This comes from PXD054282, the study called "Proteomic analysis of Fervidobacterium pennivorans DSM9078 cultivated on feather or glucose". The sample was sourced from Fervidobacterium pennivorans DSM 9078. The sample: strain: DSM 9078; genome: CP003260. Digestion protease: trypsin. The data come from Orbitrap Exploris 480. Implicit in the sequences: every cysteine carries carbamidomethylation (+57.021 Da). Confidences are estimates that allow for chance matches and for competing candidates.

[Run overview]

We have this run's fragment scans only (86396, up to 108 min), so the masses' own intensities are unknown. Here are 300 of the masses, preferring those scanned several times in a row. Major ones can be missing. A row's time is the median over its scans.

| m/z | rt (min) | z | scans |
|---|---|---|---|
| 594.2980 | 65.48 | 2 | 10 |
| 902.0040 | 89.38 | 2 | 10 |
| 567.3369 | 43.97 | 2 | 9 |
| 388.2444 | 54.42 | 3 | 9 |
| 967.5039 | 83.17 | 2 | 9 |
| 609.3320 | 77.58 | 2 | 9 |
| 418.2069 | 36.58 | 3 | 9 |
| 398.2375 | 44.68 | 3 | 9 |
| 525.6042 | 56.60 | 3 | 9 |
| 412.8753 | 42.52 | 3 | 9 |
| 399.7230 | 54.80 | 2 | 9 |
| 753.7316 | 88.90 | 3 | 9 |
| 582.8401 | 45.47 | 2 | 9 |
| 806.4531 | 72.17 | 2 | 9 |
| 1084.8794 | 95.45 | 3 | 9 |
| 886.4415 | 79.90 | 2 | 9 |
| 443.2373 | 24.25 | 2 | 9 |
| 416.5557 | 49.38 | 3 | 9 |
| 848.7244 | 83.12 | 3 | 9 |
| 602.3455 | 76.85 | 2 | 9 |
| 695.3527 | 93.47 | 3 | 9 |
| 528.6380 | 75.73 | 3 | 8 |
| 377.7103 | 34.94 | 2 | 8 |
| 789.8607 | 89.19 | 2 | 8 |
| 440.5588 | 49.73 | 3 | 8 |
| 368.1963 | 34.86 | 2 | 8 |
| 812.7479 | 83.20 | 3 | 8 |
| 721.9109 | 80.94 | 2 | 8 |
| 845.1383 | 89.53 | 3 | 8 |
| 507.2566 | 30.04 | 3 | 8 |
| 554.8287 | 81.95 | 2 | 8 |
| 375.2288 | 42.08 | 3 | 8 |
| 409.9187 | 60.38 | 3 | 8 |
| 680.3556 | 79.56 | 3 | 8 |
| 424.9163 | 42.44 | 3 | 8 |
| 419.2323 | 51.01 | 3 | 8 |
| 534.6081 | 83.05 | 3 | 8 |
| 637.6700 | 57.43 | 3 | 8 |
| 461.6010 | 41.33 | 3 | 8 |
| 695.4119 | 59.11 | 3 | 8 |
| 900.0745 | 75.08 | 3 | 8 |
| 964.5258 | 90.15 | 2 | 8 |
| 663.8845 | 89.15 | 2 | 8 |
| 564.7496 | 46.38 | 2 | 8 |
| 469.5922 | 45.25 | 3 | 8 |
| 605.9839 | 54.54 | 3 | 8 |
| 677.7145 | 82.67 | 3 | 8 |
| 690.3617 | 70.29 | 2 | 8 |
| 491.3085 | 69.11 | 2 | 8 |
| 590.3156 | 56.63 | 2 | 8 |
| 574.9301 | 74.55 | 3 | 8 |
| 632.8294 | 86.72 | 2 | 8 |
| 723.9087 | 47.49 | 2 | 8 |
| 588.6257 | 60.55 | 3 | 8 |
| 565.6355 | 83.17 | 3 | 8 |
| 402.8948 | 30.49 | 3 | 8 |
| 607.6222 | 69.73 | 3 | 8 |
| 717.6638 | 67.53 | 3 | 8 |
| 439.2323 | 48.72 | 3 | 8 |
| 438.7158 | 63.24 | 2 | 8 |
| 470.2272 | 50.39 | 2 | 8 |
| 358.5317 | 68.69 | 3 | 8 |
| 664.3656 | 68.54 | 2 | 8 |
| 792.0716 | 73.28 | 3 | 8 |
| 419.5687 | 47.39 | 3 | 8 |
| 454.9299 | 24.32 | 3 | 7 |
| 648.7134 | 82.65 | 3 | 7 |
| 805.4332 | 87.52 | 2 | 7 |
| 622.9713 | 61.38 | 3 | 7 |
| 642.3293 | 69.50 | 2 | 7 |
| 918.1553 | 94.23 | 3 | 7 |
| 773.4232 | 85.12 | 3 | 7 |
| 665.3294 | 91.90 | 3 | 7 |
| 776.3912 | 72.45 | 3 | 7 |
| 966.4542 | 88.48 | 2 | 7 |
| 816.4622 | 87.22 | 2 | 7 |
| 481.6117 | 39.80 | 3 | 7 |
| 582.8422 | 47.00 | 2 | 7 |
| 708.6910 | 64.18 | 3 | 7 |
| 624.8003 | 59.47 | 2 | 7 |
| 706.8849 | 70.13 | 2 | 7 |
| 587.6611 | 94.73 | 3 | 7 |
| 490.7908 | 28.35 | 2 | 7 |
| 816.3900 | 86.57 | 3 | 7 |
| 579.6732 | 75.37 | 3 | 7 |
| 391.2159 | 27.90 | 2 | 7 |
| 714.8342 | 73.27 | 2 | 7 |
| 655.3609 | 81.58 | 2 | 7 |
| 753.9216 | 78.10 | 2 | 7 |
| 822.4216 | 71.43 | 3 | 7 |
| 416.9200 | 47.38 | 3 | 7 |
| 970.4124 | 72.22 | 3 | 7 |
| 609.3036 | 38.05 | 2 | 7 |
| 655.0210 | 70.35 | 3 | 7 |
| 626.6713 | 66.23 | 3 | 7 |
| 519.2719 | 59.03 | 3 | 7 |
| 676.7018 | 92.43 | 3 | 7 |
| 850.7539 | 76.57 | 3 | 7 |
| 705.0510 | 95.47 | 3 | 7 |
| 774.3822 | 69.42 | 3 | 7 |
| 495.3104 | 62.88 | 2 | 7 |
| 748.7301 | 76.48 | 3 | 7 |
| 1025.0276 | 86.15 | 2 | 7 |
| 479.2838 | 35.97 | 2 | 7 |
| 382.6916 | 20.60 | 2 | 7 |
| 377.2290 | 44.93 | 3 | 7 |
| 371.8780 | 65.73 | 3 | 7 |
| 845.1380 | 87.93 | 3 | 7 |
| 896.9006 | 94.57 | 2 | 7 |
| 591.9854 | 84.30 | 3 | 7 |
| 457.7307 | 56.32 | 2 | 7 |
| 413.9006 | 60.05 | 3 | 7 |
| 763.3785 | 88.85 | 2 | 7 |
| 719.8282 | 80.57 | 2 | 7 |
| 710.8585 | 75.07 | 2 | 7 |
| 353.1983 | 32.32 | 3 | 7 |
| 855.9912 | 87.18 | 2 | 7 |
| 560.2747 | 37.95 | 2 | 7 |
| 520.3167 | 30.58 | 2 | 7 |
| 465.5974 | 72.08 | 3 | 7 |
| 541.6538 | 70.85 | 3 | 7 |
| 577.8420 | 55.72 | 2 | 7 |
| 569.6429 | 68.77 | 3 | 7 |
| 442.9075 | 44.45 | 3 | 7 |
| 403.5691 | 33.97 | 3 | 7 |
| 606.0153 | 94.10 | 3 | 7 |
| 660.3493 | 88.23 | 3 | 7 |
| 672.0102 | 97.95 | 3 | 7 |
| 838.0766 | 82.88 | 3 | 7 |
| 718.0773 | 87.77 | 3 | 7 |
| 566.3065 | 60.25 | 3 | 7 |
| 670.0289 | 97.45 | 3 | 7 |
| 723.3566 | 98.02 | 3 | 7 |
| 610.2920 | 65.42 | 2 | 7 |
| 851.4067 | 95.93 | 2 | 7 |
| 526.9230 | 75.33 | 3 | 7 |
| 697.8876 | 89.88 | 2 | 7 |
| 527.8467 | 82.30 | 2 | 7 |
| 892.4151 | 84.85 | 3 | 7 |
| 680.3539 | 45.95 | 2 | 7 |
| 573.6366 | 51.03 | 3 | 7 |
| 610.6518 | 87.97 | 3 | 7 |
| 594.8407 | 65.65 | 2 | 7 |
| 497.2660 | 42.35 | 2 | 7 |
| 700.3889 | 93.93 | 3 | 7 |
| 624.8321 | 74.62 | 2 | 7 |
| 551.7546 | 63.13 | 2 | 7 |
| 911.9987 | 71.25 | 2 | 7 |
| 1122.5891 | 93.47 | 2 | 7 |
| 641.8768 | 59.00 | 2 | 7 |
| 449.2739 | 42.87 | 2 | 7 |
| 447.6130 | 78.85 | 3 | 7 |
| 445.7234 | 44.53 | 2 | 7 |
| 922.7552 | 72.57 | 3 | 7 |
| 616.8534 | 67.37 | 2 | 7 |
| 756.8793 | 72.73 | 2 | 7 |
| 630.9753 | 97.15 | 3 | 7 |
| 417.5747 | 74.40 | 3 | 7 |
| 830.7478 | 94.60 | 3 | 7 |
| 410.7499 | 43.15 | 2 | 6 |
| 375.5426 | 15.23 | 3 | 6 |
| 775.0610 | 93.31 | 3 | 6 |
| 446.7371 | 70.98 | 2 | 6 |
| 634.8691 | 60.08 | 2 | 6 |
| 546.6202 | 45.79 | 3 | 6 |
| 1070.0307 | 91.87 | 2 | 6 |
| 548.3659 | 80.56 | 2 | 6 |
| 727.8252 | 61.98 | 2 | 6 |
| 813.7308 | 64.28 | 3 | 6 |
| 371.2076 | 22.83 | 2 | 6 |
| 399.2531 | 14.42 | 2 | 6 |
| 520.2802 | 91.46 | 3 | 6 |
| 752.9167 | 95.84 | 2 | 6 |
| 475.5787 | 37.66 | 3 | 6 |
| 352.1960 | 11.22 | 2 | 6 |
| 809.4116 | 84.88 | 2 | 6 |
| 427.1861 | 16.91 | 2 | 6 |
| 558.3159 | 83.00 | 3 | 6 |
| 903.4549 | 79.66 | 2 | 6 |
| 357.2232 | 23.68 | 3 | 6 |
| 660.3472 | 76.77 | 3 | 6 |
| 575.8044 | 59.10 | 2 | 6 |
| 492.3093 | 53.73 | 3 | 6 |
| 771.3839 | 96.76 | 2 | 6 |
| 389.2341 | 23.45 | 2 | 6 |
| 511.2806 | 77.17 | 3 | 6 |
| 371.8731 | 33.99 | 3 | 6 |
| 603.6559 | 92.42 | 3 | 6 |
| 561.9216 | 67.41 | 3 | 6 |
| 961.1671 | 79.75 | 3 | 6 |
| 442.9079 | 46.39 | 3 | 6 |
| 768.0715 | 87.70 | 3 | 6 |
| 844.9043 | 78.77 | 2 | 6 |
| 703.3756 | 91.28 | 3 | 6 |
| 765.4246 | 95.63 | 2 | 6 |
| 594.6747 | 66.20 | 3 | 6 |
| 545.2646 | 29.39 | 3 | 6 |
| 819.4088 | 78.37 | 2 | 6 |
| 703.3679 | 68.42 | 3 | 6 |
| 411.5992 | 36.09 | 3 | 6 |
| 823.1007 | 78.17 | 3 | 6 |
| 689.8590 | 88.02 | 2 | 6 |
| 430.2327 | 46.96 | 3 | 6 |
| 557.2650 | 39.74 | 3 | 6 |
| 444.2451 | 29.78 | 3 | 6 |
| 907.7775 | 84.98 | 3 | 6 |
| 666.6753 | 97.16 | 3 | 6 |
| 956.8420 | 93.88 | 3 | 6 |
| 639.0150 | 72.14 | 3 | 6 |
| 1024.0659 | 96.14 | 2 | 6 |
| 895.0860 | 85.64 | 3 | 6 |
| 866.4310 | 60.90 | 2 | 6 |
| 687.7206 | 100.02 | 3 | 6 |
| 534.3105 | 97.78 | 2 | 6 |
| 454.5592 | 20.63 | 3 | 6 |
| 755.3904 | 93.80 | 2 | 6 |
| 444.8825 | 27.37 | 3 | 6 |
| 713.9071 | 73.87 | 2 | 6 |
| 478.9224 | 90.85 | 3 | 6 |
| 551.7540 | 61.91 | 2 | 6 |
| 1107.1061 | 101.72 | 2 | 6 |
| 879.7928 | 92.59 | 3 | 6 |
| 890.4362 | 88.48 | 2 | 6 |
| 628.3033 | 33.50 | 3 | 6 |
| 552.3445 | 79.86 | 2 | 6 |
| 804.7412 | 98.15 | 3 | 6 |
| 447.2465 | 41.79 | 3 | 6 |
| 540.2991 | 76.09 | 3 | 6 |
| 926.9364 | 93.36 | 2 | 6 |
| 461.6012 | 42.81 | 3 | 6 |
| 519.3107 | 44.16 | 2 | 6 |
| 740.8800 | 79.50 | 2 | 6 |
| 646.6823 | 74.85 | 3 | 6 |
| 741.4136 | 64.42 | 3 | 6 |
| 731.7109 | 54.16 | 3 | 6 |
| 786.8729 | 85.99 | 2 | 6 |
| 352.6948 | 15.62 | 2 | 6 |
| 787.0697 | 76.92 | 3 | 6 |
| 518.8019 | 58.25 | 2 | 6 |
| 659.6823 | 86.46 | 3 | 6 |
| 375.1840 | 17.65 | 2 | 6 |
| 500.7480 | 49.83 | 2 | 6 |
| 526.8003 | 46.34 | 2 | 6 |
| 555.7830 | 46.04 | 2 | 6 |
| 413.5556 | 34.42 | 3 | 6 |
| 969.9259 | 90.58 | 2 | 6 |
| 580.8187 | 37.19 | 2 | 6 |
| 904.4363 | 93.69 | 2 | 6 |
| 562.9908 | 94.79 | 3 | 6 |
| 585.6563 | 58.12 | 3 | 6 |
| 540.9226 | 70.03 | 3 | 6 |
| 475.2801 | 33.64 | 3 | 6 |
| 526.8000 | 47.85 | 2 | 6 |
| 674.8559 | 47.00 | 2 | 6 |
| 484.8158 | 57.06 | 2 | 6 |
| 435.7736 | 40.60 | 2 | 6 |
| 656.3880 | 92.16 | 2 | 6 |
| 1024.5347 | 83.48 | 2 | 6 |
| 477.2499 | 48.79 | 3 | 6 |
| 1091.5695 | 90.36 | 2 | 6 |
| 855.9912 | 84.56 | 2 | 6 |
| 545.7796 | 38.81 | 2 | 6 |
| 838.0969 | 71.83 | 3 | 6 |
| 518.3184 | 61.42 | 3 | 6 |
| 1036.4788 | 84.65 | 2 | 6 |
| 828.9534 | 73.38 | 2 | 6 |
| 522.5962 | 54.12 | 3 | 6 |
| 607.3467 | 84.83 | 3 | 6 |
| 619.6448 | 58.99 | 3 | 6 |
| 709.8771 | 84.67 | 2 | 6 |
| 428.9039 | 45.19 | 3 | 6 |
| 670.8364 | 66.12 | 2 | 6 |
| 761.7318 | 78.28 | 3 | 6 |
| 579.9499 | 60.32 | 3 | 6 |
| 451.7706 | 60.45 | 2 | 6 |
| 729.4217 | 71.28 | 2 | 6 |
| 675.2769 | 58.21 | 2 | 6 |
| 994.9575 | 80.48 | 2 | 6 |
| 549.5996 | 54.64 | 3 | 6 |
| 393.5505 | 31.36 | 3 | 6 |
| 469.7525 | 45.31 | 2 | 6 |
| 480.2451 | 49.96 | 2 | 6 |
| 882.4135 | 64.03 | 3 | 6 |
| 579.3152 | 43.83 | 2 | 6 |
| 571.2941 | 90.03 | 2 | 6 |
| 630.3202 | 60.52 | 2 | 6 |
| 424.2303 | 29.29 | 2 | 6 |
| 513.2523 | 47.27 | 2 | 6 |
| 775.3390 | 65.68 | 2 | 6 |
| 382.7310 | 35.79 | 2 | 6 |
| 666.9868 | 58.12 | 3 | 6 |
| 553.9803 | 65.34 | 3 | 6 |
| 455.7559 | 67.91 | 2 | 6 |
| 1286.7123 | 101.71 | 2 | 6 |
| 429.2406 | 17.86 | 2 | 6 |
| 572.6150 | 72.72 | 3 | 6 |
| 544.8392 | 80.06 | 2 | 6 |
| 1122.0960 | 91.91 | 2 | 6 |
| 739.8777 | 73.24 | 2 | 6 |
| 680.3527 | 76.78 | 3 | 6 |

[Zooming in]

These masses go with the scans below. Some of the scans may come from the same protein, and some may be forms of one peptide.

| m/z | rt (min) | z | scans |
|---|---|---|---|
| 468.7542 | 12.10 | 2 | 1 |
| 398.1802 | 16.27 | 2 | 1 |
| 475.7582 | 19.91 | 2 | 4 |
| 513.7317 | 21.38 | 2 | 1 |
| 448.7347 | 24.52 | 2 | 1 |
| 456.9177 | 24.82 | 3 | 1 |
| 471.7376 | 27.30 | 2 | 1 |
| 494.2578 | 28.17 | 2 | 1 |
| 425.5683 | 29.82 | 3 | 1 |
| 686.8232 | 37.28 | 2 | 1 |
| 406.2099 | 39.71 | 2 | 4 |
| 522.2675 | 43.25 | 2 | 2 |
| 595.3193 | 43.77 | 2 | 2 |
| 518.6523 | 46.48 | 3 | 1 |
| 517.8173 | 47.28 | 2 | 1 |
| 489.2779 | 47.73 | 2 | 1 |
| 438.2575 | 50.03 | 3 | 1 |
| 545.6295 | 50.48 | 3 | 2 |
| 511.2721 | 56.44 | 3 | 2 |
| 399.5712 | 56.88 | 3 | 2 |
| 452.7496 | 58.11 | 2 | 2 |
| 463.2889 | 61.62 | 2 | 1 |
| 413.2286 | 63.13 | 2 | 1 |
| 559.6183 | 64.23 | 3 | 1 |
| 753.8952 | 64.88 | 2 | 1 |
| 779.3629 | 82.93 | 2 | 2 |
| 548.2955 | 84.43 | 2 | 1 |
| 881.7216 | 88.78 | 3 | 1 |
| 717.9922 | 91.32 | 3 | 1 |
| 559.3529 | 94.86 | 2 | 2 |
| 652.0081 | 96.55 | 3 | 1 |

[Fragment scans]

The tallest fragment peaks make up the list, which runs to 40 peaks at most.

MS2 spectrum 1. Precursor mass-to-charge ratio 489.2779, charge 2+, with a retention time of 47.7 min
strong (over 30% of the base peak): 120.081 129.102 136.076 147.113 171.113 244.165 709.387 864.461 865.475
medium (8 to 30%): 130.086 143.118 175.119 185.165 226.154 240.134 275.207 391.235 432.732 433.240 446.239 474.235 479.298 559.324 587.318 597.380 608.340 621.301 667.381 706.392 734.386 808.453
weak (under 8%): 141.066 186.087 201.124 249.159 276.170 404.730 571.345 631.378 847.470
Sequence: VNPYIFPK [98%]
Protein: N-acetyl-beta-hexosaminidase (Ferpe_0259, H9UA62)
Assigned peaks:
  147.113 y1
  244.165 y2
  391.235 y3
  667.381 y5
  474.235 b4
  587.318 b5
  734.386 b6
  129.102 y1-H2O
  130.086 y1-NH3
  226.154 y2-H2O
  446.239 a4
  559.324 a5
  706.392 a6
  120.081 imm(F)
  136.076 imm(Y)

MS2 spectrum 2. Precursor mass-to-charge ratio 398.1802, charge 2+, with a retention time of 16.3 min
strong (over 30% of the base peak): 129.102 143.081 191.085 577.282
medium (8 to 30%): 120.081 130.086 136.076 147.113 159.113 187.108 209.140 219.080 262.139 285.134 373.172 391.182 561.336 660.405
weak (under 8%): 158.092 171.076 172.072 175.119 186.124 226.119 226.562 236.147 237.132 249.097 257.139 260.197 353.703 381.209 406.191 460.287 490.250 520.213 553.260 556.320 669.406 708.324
Sequence: SMSVEDK [99%]
Protein: N-acetyl-beta-hexosaminidase (Ferpe_0259, H9UA62)
Assigned peaks:
  147.113 y1
  262.139 y2
  391.182 y3
  490.250 y4
  577.282 y5
  708.324 y6
  219.080 b2
  129.102 y1-H2O
  130.086 y1-NH3
  373.172 y3-H2O
  191.085 a2

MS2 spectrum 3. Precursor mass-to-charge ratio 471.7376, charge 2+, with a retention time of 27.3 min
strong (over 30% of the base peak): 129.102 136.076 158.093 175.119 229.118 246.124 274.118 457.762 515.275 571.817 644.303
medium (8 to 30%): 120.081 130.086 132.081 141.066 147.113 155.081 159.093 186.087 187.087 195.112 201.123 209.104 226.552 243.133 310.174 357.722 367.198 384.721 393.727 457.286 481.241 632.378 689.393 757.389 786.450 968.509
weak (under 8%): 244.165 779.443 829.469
Sequence: NAIYNGYK [99%]
Protein: N-acetyl-beta-hexosaminidase (Ferpe_0259, H9UA62)
Assigned peaks:
  147.113 y1
  310.174 y2
  367.198 y3
  481.241 y4
  644.303 y5
  757.389 y6
  186.087 b2
  129.102 y1-H2O
  130.086 y1-NH3
  158.093 a2
  136.076 imm(Y)

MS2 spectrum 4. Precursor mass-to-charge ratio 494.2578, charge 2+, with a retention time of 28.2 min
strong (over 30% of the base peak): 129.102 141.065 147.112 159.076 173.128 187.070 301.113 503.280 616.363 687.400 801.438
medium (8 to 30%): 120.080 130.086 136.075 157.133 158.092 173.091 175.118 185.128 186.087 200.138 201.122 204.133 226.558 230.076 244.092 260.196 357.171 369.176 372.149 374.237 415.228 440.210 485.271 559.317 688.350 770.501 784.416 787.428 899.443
Sequence: ADNAIENIK [99%]
Protein: N-acetyl-beta-hexosaminidase (Ferpe_0259, H9UA62)
Assigned peaks:
  147.112 y1
  260.196 y2
  374.237 y3
  503.280 y4
  616.363 y5
  687.400 y6
  801.438 y7
  187.070 b2
  301.113 b3
  372.149 b4
  129.102 y1-H2O
  130.086 y1-NH3
  485.271 y4-H2O
  784.416 y7-NH3
  899.443 y8-NH3
  159.076 a2
  157.133 int AI-CO
  158.092 int NA-CO
  185.128 int AI
  186.087 int NA
  230.076 int DN
  244.092 int EN

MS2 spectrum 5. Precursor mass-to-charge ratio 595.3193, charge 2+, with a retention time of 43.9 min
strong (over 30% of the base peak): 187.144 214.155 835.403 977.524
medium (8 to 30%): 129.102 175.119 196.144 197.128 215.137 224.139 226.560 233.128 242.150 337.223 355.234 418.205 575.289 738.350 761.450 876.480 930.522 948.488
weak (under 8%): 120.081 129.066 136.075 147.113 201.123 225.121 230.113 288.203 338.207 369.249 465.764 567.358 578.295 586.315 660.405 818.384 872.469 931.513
Sequence: QLLPYTNNAR [99%]
Protein: Mpv17 / PMP22 family (Ferpe_0534, H9UAX9)
Assigned peaks:
  175.119 y1
  575.289 y5
  738.350 y6
  835.403 y7
  418.205 y7²⁺
  948.488 y8
  242.150 b2
  355.234 b3
  818.384 y7-NH3
  224.139 b2-H2O
  225.121 b2-NH3
  337.223 b3-H2O
  338.207 b3-NH3
  214.155 a2
  586.315 prec-H2O²⁺
  136.075 imm(Y)

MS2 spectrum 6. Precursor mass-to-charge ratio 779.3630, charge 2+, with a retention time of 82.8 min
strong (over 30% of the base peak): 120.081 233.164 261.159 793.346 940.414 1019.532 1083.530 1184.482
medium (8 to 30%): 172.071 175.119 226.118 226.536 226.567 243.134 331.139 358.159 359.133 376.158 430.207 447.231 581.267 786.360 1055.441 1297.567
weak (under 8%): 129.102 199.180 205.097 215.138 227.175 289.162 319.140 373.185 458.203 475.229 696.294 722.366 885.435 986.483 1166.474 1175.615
Sequence: LFIEDFPDYENR [99%]
Protein: N-acetyl-beta-hexosaminidase (Ferpe_0259, H9UA62)
Assigned peaks:
  175.119 y1
  289.162 y2
  581.267 y4
  696.294 y5
  793.346 y6
  940.414 y7
  1055.441 y8
  1184.482 y9
  1297.567 y10
  261.159 b2
  1166.474 y9-H2O
  233.164 a2
  215.138 int IE-CO
  243.134 int IE
  358.159 int IED
  120.081 imm(F)
Probable second peptide in the scan: GNFGVPTVFVSM[Oxidation]MR (2+, m/z 779.38): b2 172.071, b3 319.140, b4 376.158, b5 475.229, y6 786.360, y7 885.435, y8 986.483, y9 1083.530

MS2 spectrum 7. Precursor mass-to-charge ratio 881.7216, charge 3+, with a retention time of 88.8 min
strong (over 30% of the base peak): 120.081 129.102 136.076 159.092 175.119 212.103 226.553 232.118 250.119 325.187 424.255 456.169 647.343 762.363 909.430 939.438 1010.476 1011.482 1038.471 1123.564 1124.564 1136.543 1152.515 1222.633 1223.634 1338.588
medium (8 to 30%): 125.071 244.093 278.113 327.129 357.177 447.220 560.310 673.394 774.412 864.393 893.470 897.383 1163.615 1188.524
Sequence: NYGSIESVPDNEWNEFDTELER [90%]
Protein: N-acetyl-beta-hexosaminidase (Ferpe_0259, H9UA62)
Assigned peaks:
  175.119 y1
  762.363 y6
  909.430 y7
  1038.471 y8
  1152.515 y9
  1338.588 y10
  897.383 y14²⁺
  278.113 b2
  250.119 a2
  327.129 int PDN
  456.169 int PDNE
  120.081 imm(F)
  136.076 imm(Y)
  159.092 imm(W)
Probable second peptide in the scan: LTPNIVLAFDSDSAGIK (2+, m/z 880.97): y9 939.438, y10 1010.476, y11 1123.564, y12 1222.633

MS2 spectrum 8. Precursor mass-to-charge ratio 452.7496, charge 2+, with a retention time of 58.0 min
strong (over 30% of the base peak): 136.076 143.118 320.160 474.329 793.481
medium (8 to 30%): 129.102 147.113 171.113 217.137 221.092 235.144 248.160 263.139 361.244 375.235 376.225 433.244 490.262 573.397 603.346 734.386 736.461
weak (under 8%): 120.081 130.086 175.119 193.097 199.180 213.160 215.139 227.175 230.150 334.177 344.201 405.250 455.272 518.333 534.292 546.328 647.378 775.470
Sequence: GIMIDISR [99%]
Protein: N-acetyl-beta-hexosaminidase (Ferpe_0259, H9UA62)
Assigned peaks:
  175.119 y1
  375.235 y3
  490.262 y4
  603.346 y5
  734.386 y6
  171.113 b2
  143.118 a2

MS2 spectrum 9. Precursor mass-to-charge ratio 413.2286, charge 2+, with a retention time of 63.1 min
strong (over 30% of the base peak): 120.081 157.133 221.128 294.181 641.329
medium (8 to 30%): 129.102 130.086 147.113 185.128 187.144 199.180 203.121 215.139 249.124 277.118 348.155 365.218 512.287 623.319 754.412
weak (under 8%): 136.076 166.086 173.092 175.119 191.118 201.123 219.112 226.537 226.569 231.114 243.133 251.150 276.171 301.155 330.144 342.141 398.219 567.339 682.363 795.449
Sequence: ALEFAFK [99%]
Protein: Acetyltransferase, ribosomal protein N-acetylase (Ferpe_1306, H9UCZ0)
Assigned peaks:
  147.113 y1
  294.181 y2
  365.218 y3
  512.287 y4
  641.329 y5
  754.412 y6
  185.128 b2
  129.102 y1-H2O
  130.086 y1-NH3
  276.171 y2-H2O
  623.319 y5-H2O
  157.133 a2
  191.118 int FA-CO
  215.139 int LE-CO
  219.112 int FA
  243.133 int LE
  249.124 int EF-CO
  277.118 int EF
  330.144 int EFA-H2O
  348.155 int EFA
  120.081 imm(F)

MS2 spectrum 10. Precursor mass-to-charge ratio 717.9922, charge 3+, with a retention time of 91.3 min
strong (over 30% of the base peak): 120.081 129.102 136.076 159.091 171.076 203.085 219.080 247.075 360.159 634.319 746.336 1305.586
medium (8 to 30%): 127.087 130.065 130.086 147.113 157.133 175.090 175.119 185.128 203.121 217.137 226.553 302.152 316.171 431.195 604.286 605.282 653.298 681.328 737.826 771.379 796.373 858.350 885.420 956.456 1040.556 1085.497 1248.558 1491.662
Sequence: DMIAMVWGYEANHPFNEK [99%]
Protein: N-acetyl-beta-hexosaminidase (Ferpe_0259, H9UA62)
Assigned peaks:
  147.113 y1
  634.319 y5
  771.379 y6
  885.420 y7
  956.456 y8
  1085.497 y9
  1248.558 y10
  1305.586 y11
  653.298 y11²⁺
  1491.662 y12
  746.336 y12²⁺
  247.075 b2
  360.159 b3
  431.195 b4
  129.102 y1-H2O
  130.086 y1-NH3
  737.826 y12-NH3²⁺
  219.080 a2
  157.133 int IA-CO
  175.090 int AM-CO
  185.128 int IA
  203.085 int AM
  302.152 int AMV
  316.171 int MIA
  120.081 imm(F)
  136.076 imm(Y)
  159.091 imm(W)

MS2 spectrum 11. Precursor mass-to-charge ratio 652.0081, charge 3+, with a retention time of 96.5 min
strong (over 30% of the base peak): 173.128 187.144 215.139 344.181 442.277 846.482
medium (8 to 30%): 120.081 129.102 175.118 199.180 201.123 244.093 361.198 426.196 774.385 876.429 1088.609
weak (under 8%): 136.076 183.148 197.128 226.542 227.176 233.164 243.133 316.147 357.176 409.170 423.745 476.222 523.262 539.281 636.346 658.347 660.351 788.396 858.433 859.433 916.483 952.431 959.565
Sequence: IFTTKFDDVLNAIDWR [85%]; none of these [15%]
Protein: Mpv17 / PMP22 family (Ferpe_0534, H9UAX9)
Assigned peaks:
  175.118 y1
  361.198 y2
  476.222 y3
  660.351 y5
  774.385 y6
  788.396 b14-H2O²⁺
  233.164 a2
  120.081 imm(F)

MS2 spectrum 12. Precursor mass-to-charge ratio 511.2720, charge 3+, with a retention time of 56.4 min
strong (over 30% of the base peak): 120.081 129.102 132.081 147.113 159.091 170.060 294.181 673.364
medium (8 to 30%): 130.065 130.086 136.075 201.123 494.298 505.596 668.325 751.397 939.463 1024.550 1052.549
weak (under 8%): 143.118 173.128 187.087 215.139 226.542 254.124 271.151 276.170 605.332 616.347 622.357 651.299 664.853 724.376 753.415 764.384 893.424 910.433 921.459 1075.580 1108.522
Sequence: WNRPGGLEQSIFK [99%]
Protein: N-acetyl-beta-hexosaminidase (Ferpe_0259, H9UA62)
Assigned peaks:
  147.113 y1
  294.181 y2
  494.298 y4
  622.357 y5
  751.397 y6
  1075.580 y10
  616.347 y11²⁺
  673.364 y12²⁺
  668.325 b6
  129.102 y1-H2O
  130.086 y1-NH3
  276.170 y2-H2O
  605.332 y5-NH3
  664.853 y12-NH3²⁺
  651.299 b6-NH3
  764.384 b7-NH3
  893.424 b8-NH3
  1108.522 b10-NH3
  505.596 prec-NH3³⁺
  173.128 int SI-CO
  201.123 int SI
  271.151 int NR
  120.081 imm(F)
  159.091 imm(W)

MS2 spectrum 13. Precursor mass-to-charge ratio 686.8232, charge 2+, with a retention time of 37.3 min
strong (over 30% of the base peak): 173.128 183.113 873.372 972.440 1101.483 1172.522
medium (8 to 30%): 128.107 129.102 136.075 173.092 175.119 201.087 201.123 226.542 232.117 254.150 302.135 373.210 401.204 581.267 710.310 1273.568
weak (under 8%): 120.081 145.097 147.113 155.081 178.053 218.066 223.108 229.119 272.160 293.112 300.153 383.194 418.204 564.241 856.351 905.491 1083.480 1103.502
Sequence: VTAEVYEYNER [99%]
Protein: Acetyltransferase, ribosomal protein N-acetylase (Ferpe_1306, H9UCZ0)
Assigned peaks:
  175.119 y1
  418.204 y3
  581.267 y4
  710.310 y5
  873.372 y6
  972.440 y7
  1101.483 y8
  1172.522 y9
  1273.568 y10
  201.123 b2
  272.160 b3
  401.204 b4
  564.241 y4-NH3
  856.351 y6-NH3
  1083.480 y8-H2O
  183.113 b2-H2O
  254.150 b3-H2O
  383.194 b4-H2O
  173.128 a2
  373.210 a4
  145.097 int TA-CO
  155.081 int TA-H2O
  173.092 int TA
  201.087 int AE
  229.119 int EV
  293.112 int YE
  300.153 int AEV
  302.135 int TAE
  136.075 imm(Y)

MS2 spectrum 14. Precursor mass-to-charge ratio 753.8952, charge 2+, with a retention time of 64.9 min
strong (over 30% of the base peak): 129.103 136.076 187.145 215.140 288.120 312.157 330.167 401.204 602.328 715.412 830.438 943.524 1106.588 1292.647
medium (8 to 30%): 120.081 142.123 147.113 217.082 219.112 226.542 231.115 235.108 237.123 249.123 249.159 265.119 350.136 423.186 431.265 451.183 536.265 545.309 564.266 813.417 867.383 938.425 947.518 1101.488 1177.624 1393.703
Sequence: ITDAYIDLGNGNLK [99%]
Protein: Mpv17 / PMP22 family (Ferpe_0534, H9UAX9)
Assigned peaks:
  147.113 y1
  431.265 y4
  545.309 y5
  602.328 y6
  715.412 y7
  830.438 y8
  943.524 y9
  1106.588 y10
  1177.624 y11
  1292.647 y12
  1393.703 y13
  215.140 b2
  330.167 b3
  401.204 b4
  564.266 b5
  129.103 y1-H2O
  813.417 y8-NH3
  312.157 b3-H2O
  187.145 a2
  217.082 int TD
  235.108 int AY
  288.120 int TDA
  350.136 int DAY
  451.183 int TDAY
  136.076 imm(Y)

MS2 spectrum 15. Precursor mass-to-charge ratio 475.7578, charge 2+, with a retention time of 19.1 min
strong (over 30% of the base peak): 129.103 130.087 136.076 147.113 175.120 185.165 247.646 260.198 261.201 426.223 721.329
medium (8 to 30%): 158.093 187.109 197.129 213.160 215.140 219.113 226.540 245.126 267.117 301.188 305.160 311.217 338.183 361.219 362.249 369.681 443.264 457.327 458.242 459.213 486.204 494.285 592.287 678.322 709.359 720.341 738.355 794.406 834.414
Sequence: VLEDYRR [99%]
Protein: N-acetyl-beta-hexosaminidase (Ferpe_0259, H9UA62)
Assigned peaks:
  175.120 y1
  494.285 y3
  305.160 y4²⁺
  738.355 y5
  369.681 y5²⁺
  426.223 y6²⁺
  213.160 b2
  158.093 y1-NH3
  592.287 y4-NH3
  720.341 y5-H2O
  721.329 y5-NH3
  834.414 y6-NH3
  185.165 a2
  136.076 imm(Y)

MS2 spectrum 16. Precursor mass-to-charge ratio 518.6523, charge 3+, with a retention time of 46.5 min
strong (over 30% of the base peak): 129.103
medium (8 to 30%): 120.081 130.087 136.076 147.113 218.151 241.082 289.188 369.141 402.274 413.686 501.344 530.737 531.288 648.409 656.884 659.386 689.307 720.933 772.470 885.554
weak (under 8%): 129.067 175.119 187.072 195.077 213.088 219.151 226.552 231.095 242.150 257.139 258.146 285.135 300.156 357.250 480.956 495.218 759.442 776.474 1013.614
Sequence: LKGELQIIKENLR [99%]
Protein: N-acetyl-beta-hexosaminidase (Ferpe_0259, H9UA62)
Assigned peaks:
  175.119 y1
  531.288 y4
  659.386 y5
  772.470 y6
  885.554 y7
  1013.614 y8
  656.884 y11²⁺
  720.933 y12²⁺
  480.956 y12³⁺
  300.156 int GEL
Probable second peptide in the scan: EEQFVLAAK (2+, m/z 517.78): y1 147.113, y2 218.151, y3 289.188, y4 402.274, y5 501.344, y6 648.409, y7 776.474

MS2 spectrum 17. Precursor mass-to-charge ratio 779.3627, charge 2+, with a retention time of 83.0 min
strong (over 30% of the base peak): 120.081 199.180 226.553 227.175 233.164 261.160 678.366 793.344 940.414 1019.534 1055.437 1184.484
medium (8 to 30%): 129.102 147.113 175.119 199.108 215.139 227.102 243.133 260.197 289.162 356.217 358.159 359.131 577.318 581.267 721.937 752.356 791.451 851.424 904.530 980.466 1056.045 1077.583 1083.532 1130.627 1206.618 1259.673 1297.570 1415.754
Same precursor as scan 6 and at about the same time. Shared peaks include that scan's y1, y2, y4, y6, y7, y8, y9 and y10.
Sequence: LFIEDFPDYENR [99%]
Protein: N-acetyl-beta-hexosaminidase (Ferpe_0259, H9UA62)
Assigned peaks:
  175.119 y1
  289.162 y2
  581.267 y4
  793.344 y6
  940.414 y7
  1055.437 y8
  1184.484 y9
  1297.570 y10
  261.160 b2
  233.164 a2
  215.139 int IE-CO
  243.133 int IE
  358.159 int IED
  120.081 imm(F)
Probable second peptide in the scan: LLEVLSEHGVEPELITTSEIK (3+, m/z 779.42): y1 147.113, b2 227.175, y2 260.197, b3 356.217, y5 577.318, y6 678.366, y7 791.451, y8 904.530, y10 1130.627, y11 1259.673, y13 1415.754

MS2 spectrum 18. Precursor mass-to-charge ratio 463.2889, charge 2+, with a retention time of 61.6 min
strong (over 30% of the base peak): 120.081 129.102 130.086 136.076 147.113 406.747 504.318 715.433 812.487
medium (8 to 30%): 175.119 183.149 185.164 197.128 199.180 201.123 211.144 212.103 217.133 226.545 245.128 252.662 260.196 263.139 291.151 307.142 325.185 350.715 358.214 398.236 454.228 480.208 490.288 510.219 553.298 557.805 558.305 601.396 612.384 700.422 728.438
Sequence: IPNLEVLK [99%]
Protein: N-acetyl-beta-hexosaminidase (Ferpe_0259, H9UA62)
Assigned peaks:
  147.113 y1
  260.196 y2
  601.396 y5
  715.433 y6
  812.487 y7
  406.747 y7²⁺
  211.144 b2
  325.185 b3
  129.102 y1-H2O
  130.086 y1-NH3
  398.236 y7-NH3²⁺
  183.149 a2
  454.228 int PNLE
  553.298 int PNLEV

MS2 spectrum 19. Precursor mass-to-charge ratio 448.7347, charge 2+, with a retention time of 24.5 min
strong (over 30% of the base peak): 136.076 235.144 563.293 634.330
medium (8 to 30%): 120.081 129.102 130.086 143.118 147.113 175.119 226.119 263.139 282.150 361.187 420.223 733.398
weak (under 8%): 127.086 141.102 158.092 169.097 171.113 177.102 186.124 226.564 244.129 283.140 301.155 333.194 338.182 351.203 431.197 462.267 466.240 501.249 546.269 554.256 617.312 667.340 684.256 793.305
Sequence: YVAPQYR [99%]
Protein: Acetyltransferase, ribosomal protein N-acetylase (Ferpe_1306, H9UCZ0)
Assigned peaks:
  175.119 y1
  338.182 y2
  466.240 y3
  563.293 y4
  282.150 y4²⁺
  634.330 y5
  733.398 y6
  263.139 b2
  158.092 y1-NH3
  546.269 y4-NH3
  235.144 a2
  141.102 int AP-CO
  143.118 int VA-CO
  169.097 int AP
  171.113 int VA
  226.119 int PQ
  136.076 imm(Y)

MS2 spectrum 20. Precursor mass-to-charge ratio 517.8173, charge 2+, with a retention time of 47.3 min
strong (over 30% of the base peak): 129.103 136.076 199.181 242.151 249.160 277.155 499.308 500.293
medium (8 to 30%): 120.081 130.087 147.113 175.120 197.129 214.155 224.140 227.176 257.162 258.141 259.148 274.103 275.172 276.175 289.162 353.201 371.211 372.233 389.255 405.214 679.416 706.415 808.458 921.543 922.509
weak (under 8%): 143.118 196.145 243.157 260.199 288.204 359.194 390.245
Sequence: LLESLGFKK [80%]; none of these [20%]
Protein: Acetyltransferase, ribosomal protein N-acetylase (Ferpe_1306, H9UCZ0), if the peptide is right
Assigned peaks:
  147.113 y1
  679.416 y6
  808.458 y7
  921.543 y8
  227.176 b2
  129.103 y1-H2O
  130.087 y1-NH3
  199.181 a2
  120.081 imm(F)

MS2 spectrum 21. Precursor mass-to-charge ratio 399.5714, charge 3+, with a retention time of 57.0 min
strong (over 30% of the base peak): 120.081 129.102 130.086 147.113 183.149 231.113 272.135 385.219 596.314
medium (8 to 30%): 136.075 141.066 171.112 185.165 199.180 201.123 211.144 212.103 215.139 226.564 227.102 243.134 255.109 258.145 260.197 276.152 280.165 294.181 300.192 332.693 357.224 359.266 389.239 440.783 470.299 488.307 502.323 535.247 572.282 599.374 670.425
Against scan 18, the neutral mass is about 271.13 Da heavier. Shared peaks include that scan's y1 and y2. Shifted by that mass: scan 18's b3 to 596.314 (b5 here).
Sequence: DRIPNLEVLK [99%]
Protein: N-acetyl-beta-hexosaminidase (Ferpe_0259, H9UA62)
Assigned peaks:
  147.113 y1
  260.197 y2
  359.266 y3
  488.307 y4
  272.135 b2
  385.219 b3
  596.314 b5
  129.102 y1-H2O
  130.086 y1-NH3
  470.299 y4-H2O
  255.109 b2-NH3
  357.224 a3

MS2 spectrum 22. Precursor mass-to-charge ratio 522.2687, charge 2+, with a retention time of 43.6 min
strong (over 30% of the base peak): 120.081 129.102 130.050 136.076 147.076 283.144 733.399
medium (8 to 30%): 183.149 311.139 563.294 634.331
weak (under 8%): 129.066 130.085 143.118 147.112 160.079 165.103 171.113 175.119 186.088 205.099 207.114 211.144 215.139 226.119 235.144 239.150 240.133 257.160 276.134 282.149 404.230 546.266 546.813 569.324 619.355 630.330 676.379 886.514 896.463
Relative to scan 19, the neutral mass is about 147.07 Da heavier. Recurring here: scan 19's y1, y4, y4²⁺, y5 and y6.
Sequence: FYVAPQYR [99%]
Protein: Acetyltransferase, ribosomal protein N-acetylase (Ferpe_1306, H9UCZ0)
Assigned peaks:
  175.119 y1
  563.294 y4
  282.149 y4²⁺
  634.331 y5
  733.399 y6
  896.463 y7
  311.139 b2
  546.266 y4-NH3
  283.144 a2
  143.118 int VA-CO
  171.113 int VA
  226.119 int PQ
  120.081 imm(F)
  136.076 imm(Y)

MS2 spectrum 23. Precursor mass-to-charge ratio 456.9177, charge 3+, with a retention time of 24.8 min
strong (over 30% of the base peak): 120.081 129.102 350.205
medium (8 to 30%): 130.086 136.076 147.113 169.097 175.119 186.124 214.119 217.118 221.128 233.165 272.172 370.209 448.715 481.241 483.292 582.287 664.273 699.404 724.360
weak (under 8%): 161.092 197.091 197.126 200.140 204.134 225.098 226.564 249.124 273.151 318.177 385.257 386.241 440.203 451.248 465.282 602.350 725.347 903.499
Sequence: QISHFENKLPR [40%]; QISHFENRLPK [10%]; none of these [50%]
Another sequence also explains some of the peaks.
Protein: N-acetyl-beta-hexosaminidase (Ferpe_0259, H9UA62), if the peptide is right
Assigned peaks, assuming the first:
  175.119 y1
  272.172 y2
  385.257 y3
  903.499 y7
  370.209 y6-NH3²⁺
  451.248 prec-NH3³⁺
  120.081 imm(F)

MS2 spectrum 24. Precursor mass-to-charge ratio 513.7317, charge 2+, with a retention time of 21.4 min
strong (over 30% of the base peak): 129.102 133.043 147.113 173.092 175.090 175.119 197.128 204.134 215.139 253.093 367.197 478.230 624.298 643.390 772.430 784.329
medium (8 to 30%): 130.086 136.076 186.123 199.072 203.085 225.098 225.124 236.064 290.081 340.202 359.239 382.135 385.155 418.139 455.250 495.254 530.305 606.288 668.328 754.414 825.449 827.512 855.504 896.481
Sequence: ELCEQYGK [99%]
Protein: N-acetyl-beta-hexosaminidase (Ferpe_0259, H9UA62)
Assigned peaks:
  147.113 y1
  204.134 y2
  367.197 y3
  495.254 y4
  624.298 y5
  784.329 y6
  129.102 y1-H2O
  130.086 y1-NH3
  186.123 y2-H2O
  478.230 y4-NH3
  606.288 y5-H2O
  225.124 b2-H2O
  385.155 b3-H2O
  215.139 a2
  418.139 int CEQ
  133.043 imm(C(cam))
  136.076 imm(Y)
Probable second peptide in the scan: DHELQNIR (2+, m/z 512.76): y1 175.119, b2 253.093, b3 382.135, y4 530.305, y5 643.390, y6 772.430

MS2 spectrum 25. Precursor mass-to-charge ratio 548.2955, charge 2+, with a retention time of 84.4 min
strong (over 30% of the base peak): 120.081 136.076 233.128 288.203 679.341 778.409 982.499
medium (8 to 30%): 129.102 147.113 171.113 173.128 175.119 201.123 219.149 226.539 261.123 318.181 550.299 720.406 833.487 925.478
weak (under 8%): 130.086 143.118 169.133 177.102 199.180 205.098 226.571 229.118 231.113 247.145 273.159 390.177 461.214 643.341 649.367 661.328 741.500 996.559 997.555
Sequence: IGFVEFDLR [99%]
Protein: Acetyltransferase, ribosomal protein N-acetylase (Ferpe_1306, H9UCZ0)
Assigned peaks:
  175.119 y1
  288.203 y2
  550.299 y4
  679.341 y5
  778.409 y6
  925.478 y7
  982.499 y8
  171.113 b2
  318.181 b3
  661.328 y5-H2O
  143.118 a2
  177.102 int GF-CO
  201.123 int VE-CO
  205.098 int GF
  219.149 int FV-CO
  229.118 int VE
  247.145 int FV
  120.081 imm(F)

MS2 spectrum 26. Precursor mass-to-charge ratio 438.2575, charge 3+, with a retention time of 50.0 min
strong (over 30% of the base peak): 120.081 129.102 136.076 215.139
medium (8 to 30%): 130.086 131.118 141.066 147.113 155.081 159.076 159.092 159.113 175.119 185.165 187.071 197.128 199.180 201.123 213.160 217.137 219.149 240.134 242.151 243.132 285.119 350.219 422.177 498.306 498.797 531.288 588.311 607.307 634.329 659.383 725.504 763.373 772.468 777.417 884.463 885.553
Relative to scan 16, this peptide measures about 241.18 Da lighter. Shared peaks include scan 16's y1, y4, y5, y6 and y7.
Sequence: GELQIIKENLR [99%]
Protein: N-acetyl-beta-hexosaminidase (Ferpe_0259, H9UA62)
Assigned peaks:
  175.119 y1
  531.288 y4
  659.383 y5
  772.468 y6
  885.553 y7
  187.071 b2
  498.306 y8-H2O²⁺
  498.797 y8-NH3²⁺
  159.076 a2

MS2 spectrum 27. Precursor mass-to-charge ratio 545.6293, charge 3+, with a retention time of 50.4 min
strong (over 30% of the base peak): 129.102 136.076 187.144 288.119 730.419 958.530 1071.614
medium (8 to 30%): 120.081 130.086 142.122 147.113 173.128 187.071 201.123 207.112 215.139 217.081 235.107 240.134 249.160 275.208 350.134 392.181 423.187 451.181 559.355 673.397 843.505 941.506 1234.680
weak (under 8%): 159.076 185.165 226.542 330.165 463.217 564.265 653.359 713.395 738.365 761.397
Compared with scan 14, this peptide measures about 128.09 Da heavier. Shared peaks include that scan's b2, b3, b5 and y1. Moved by the same mass: that scan's y4 to 559.355 (y5 here), y5 to 673.397 (y6 here), y6 to 730.419 (y7 here), y7 to 843.505 (y8 here), y8 to 958.530 (y9 here).
Sequence: ITDAYIDLGNGNLKK [99%]
Protein: Mpv17 / PMP22 family (Ferpe_0534, H9UAX9)
Assigned peaks:
  147.113 y1
  275.208 y2
  559.355 y5
  673.397 y6
  730.419 y7
  843.505 y8
  958.530 y9
  1071.614 y10
  1234.680 y11
  653.359 y12²⁺
  761.397 y14²⁺
  215.139 b2
  330.165 b3
  564.265 b5
  129.102 y1-H2O
  130.086 y1-NH3
  713.395 y7-NH3
  941.506 y9-NH3
  187.144 a2
  159.076 int DA-CO
  187.071 int DA
  207.112 int AY-CO
  217.081 int TD
  235.107 int AY
  288.119 int TDA
  350.134 int DAY
  392.181 int YID
  451.181 int TDAY
  463.217 int DAYI
  136.076 imm(Y)

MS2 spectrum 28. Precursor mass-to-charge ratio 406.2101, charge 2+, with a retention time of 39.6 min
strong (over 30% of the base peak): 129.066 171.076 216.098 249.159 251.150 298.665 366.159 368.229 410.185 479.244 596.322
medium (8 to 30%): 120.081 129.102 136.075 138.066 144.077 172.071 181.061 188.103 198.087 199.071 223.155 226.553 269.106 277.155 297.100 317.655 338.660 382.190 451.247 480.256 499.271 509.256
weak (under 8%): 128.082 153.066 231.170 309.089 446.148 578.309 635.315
Sequence: none found

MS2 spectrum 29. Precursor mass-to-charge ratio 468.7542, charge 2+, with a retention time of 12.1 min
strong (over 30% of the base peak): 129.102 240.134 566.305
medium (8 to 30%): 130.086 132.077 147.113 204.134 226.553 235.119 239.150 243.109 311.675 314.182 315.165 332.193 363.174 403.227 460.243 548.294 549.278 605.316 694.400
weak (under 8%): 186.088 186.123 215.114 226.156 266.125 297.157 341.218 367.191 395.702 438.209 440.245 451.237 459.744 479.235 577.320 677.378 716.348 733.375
Sequence: GGQKPHQGK [95%]
Protein: F0F1-ATPase subunit (ATPase_gene1) (Ferpe_0657, H9UB93)
Assigned peaks:
  147.113 y1
  204.134 y2
  332.193 y3
  566.305 y5
  694.400 y6
  440.245 y8²⁺
  243.109 b3
  605.316 b6
  733.375 b7
  367.191 b7²⁺
  395.702 b8²⁺
  129.102 y1-H2O
  130.086 y1-NH3
  186.123 y2-H2O
  314.182 y3-H2O
  315.165 y3-NH3
  549.278 y5-NH3
  677.378 y6-NH3
  716.348 b7-NH3
  215.114 a3
  577.320 a6
  459.744 prec-H2O²⁺
  460.243 prec-NH3²⁺
  186.088 int GQ
  226.156 int KP
  235.119 int PH
  266.125 int HQ

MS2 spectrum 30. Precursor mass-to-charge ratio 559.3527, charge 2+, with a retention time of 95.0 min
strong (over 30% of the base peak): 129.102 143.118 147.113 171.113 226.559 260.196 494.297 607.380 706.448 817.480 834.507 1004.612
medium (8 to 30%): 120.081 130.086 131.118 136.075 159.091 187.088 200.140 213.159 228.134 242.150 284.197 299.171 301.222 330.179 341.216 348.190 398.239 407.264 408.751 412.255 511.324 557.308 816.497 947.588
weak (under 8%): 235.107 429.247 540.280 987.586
Sequence: LGIQVLSFLK [99%]
Protein: N-acetyl-beta-hexosaminidase (Ferpe_0259, H9UA62)
Assigned peaks:
  147.113 y1
  260.196 y2
  407.264 y3
  494.297 y4
  607.380 y5
  706.448 y6
  834.507 y7
  947.588 y8
  1004.612 y9
  171.113 b2
  284.197 b3
  412.255 b4
  511.324 b5
  129.102 y1-H2O
  130.086 y1-NH3
  816.497 y7-H2O
  817.480 y7-NH3
  408.751 y7-H2O²⁺
  987.586 y9-NH3
  143.118 a2
  200.140 int QV-CO
  213.159 int VL
  228.134 int QV
  235.107 int SF
  242.150 int IQ
  299.171 int GIQ
  330.179 int LSF-H2O
  341.216 int IQV
  348.190 int LSF
  398.239 int GIQV
  120.081 imm(F)

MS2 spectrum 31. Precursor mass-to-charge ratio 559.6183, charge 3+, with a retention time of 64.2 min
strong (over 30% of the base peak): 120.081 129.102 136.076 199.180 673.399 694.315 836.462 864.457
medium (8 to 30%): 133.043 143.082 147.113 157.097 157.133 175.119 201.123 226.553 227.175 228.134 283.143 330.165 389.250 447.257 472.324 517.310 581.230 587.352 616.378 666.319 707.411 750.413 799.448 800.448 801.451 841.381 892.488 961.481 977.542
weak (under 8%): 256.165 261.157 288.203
Sequence: AHDEAGLFYGVQTLR [99%]
Protein: N-acetyl-beta-hexosaminidase (Ferpe_0259, H9UA62)
Assigned peaks:
  175.119 y1
  288.203 y2
  389.250 y3
  517.310 y4
  616.378 y5
  673.399 y6
  836.462 y7
  581.230 b6
  694.315 b7
  841.381 b8
  666.319 a7
  129.102 int GV-CO
  157.097 int GV
  228.134 int VQ
  120.081 imm(F)
  136.076 imm(Y)

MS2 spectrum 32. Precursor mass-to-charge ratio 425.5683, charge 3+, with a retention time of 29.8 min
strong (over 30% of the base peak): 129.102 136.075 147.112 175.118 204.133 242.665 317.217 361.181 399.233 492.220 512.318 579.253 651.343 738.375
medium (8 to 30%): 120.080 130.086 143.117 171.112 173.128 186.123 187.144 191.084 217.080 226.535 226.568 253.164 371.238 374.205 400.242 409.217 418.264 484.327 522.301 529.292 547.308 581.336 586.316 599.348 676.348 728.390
Sequence: LREISEETLGK [99%]
Protein: N-acetyl-beta-hexosaminidase (Ferpe_0259, H9UA62)
Assigned peaks:
  147.112 y1
  204.133 y2
  317.217 y3
  418.264 y4
  547.308 y5
  676.348 y6
  399.233 b3
  512.318 b4
  599.348 b5
  728.390 b6
  129.102 y1-H2O
  130.086 y1-NH3
  186.123 y2-H2O
  529.292 y5-H2O
  253.164 b2-NH3
  581.336 b5-H2O
  371.238 a3
Probable second peptide in the scan: ISELYAR (2+, m/z 426.23): y1 175.118, y3 409.217, y4 522.301, y5 651.343, y6 738.375

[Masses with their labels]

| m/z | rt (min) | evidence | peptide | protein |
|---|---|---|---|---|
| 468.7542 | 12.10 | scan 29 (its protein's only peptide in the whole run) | GGQKPHQGK | F0F1-ATPase subunit (ATPase_gene1) (H9UB93) (rests on one peptide) |
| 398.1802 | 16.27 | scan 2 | SMSVEDK | N-acetyl-beta-hexosaminidase (H9UA62) |
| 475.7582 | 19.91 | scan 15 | VLEDYRR | N-acetyl-beta-hexosaminidase (H9UA62) |
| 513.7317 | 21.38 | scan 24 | ELCEQYGK | N-acetyl-beta-hexosaminidase (H9UA62) |
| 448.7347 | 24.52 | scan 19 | YVAPQYR | Acetyltransferase, ribosomal protein N-acetylase (H9UCZ0) |
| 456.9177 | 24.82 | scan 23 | QISHFENKLPR (only a guess) | N-acetyl-beta-hexosaminidase (H9UA62), if the peptide is right |
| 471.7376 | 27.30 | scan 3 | NAIYNGYK | N-acetyl-beta-hexosaminidase (H9UA62) |
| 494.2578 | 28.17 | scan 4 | ADNAIENIK | N-acetyl-beta-hexosaminidase (H9UA62) |
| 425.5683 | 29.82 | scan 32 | LREISEETLGK | N-acetyl-beta-hexosaminidase (H9UA62) |
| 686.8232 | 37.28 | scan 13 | VTAEVYEYNER | Acetyltransferase, ribosomal protein N-acetylase (H9UCZ0) |
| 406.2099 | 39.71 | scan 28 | unknown | - |
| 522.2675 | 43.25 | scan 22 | FYVAPQYR | Acetyltransferase, ribosomal protein N-acetylase (H9UCZ0) |
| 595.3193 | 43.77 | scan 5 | QLLPYTNNAR | Mpv17 / PMP22 family (H9UAX9) |
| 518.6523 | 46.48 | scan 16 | LKGELQIIKENLR | N-acetyl-beta-hexosaminidase (H9UA62) |
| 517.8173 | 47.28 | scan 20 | LLESLGFKK (uncertain) | Acetyltransferase, ribosomal protein N-acetylase (H9UCZ0), if the peptide is right |
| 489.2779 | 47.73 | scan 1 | VNPYIFPK | N-acetyl-beta-hexosaminidase (H9UA62) |
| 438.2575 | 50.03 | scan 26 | GELQIIKENLR | N-acetyl-beta-hexosaminidase (H9UA62) |
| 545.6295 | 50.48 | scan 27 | ITDAYIDLGNGNLKK | Mpv17 / PMP22 family (H9UAX9) |
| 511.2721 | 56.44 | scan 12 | WNRPGGLEQSIFK | N-acetyl-beta-hexosaminidase (H9UA62) |
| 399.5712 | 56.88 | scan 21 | DRIPNLEVLK | N-acetyl-beta-hexosaminidase (H9UA62) |
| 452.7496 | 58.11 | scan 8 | GIMIDISR | N-acetyl-beta-hexosaminidase (H9UA62) |
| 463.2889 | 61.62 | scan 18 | IPNLEVLK | N-acetyl-beta-hexosaminidase (H9UA62) |
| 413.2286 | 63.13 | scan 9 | ALEFAFK | Acetyltransferase, ribosomal protein N-acetylase (H9UCZ0) |
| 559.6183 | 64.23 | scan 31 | AHDEAGLFYGVQTLR | N-acetyl-beta-hexosaminidase (H9UA62) |
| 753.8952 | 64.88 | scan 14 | ITDAYIDLGNGNLK | Mpv17 / PMP22 family (H9UAX9) |
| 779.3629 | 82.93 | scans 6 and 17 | LFIEDFPDYENR | N-acetyl-beta-hexosaminidase (H9UA62) |
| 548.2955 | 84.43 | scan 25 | IGFVEFDLR | Acetyltransferase, ribosomal protein N-acetylase (H9UCZ0) |
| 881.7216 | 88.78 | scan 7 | NYGSIESVPDNEWNEFDTELER | N-acetyl-beta-hexosaminidase (H9UA62) |
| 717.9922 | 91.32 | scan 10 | DMIAMVWGYEANHPFNEK | N-acetyl-beta-hexosaminidase (H9UA62) |
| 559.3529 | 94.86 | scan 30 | LGIQVLSFLK | N-acetyl-beta-hexosaminidase (H9UA62) |
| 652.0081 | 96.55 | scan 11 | IFTTKFDDVLNAIDWR | Mpv17 / PMP22 family (H9UAX9) |

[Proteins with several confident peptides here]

- Scans 1, 2, 3, 4, 6, 7, 8, 10, 12, 15, 16, 17, 18, 21, 24, 26, 30, 31 and 32: 18 peptides of N-acetyl-beta-hexosaminidase (Ferpe_0259, H9UA62). These scans cover residues 69-76, 92-106, 122-151, 294-301, 343-360, 387-403, 502-532, 550-588 and 593-605 of its 622 residues. Scan 23 may belong here too.
- Scans 5, 11, 14 and 27: 4 peptides of Mpv17 / PMP22 family (Ferpe_0534, H9UAX9). These scans cover residues 115-124 and 150-180 of its 238 residues.
- Scans 9, 13, 19, 22 and 25: 5 peptides of Acetyltransferase, ribosomal protein N-acetylase (Ferpe_1306, H9UCZ0). These scans cover residues 56-64, 74-81, 93-99 and 106-116 of its 163 residues. Scan 20 may belong here too.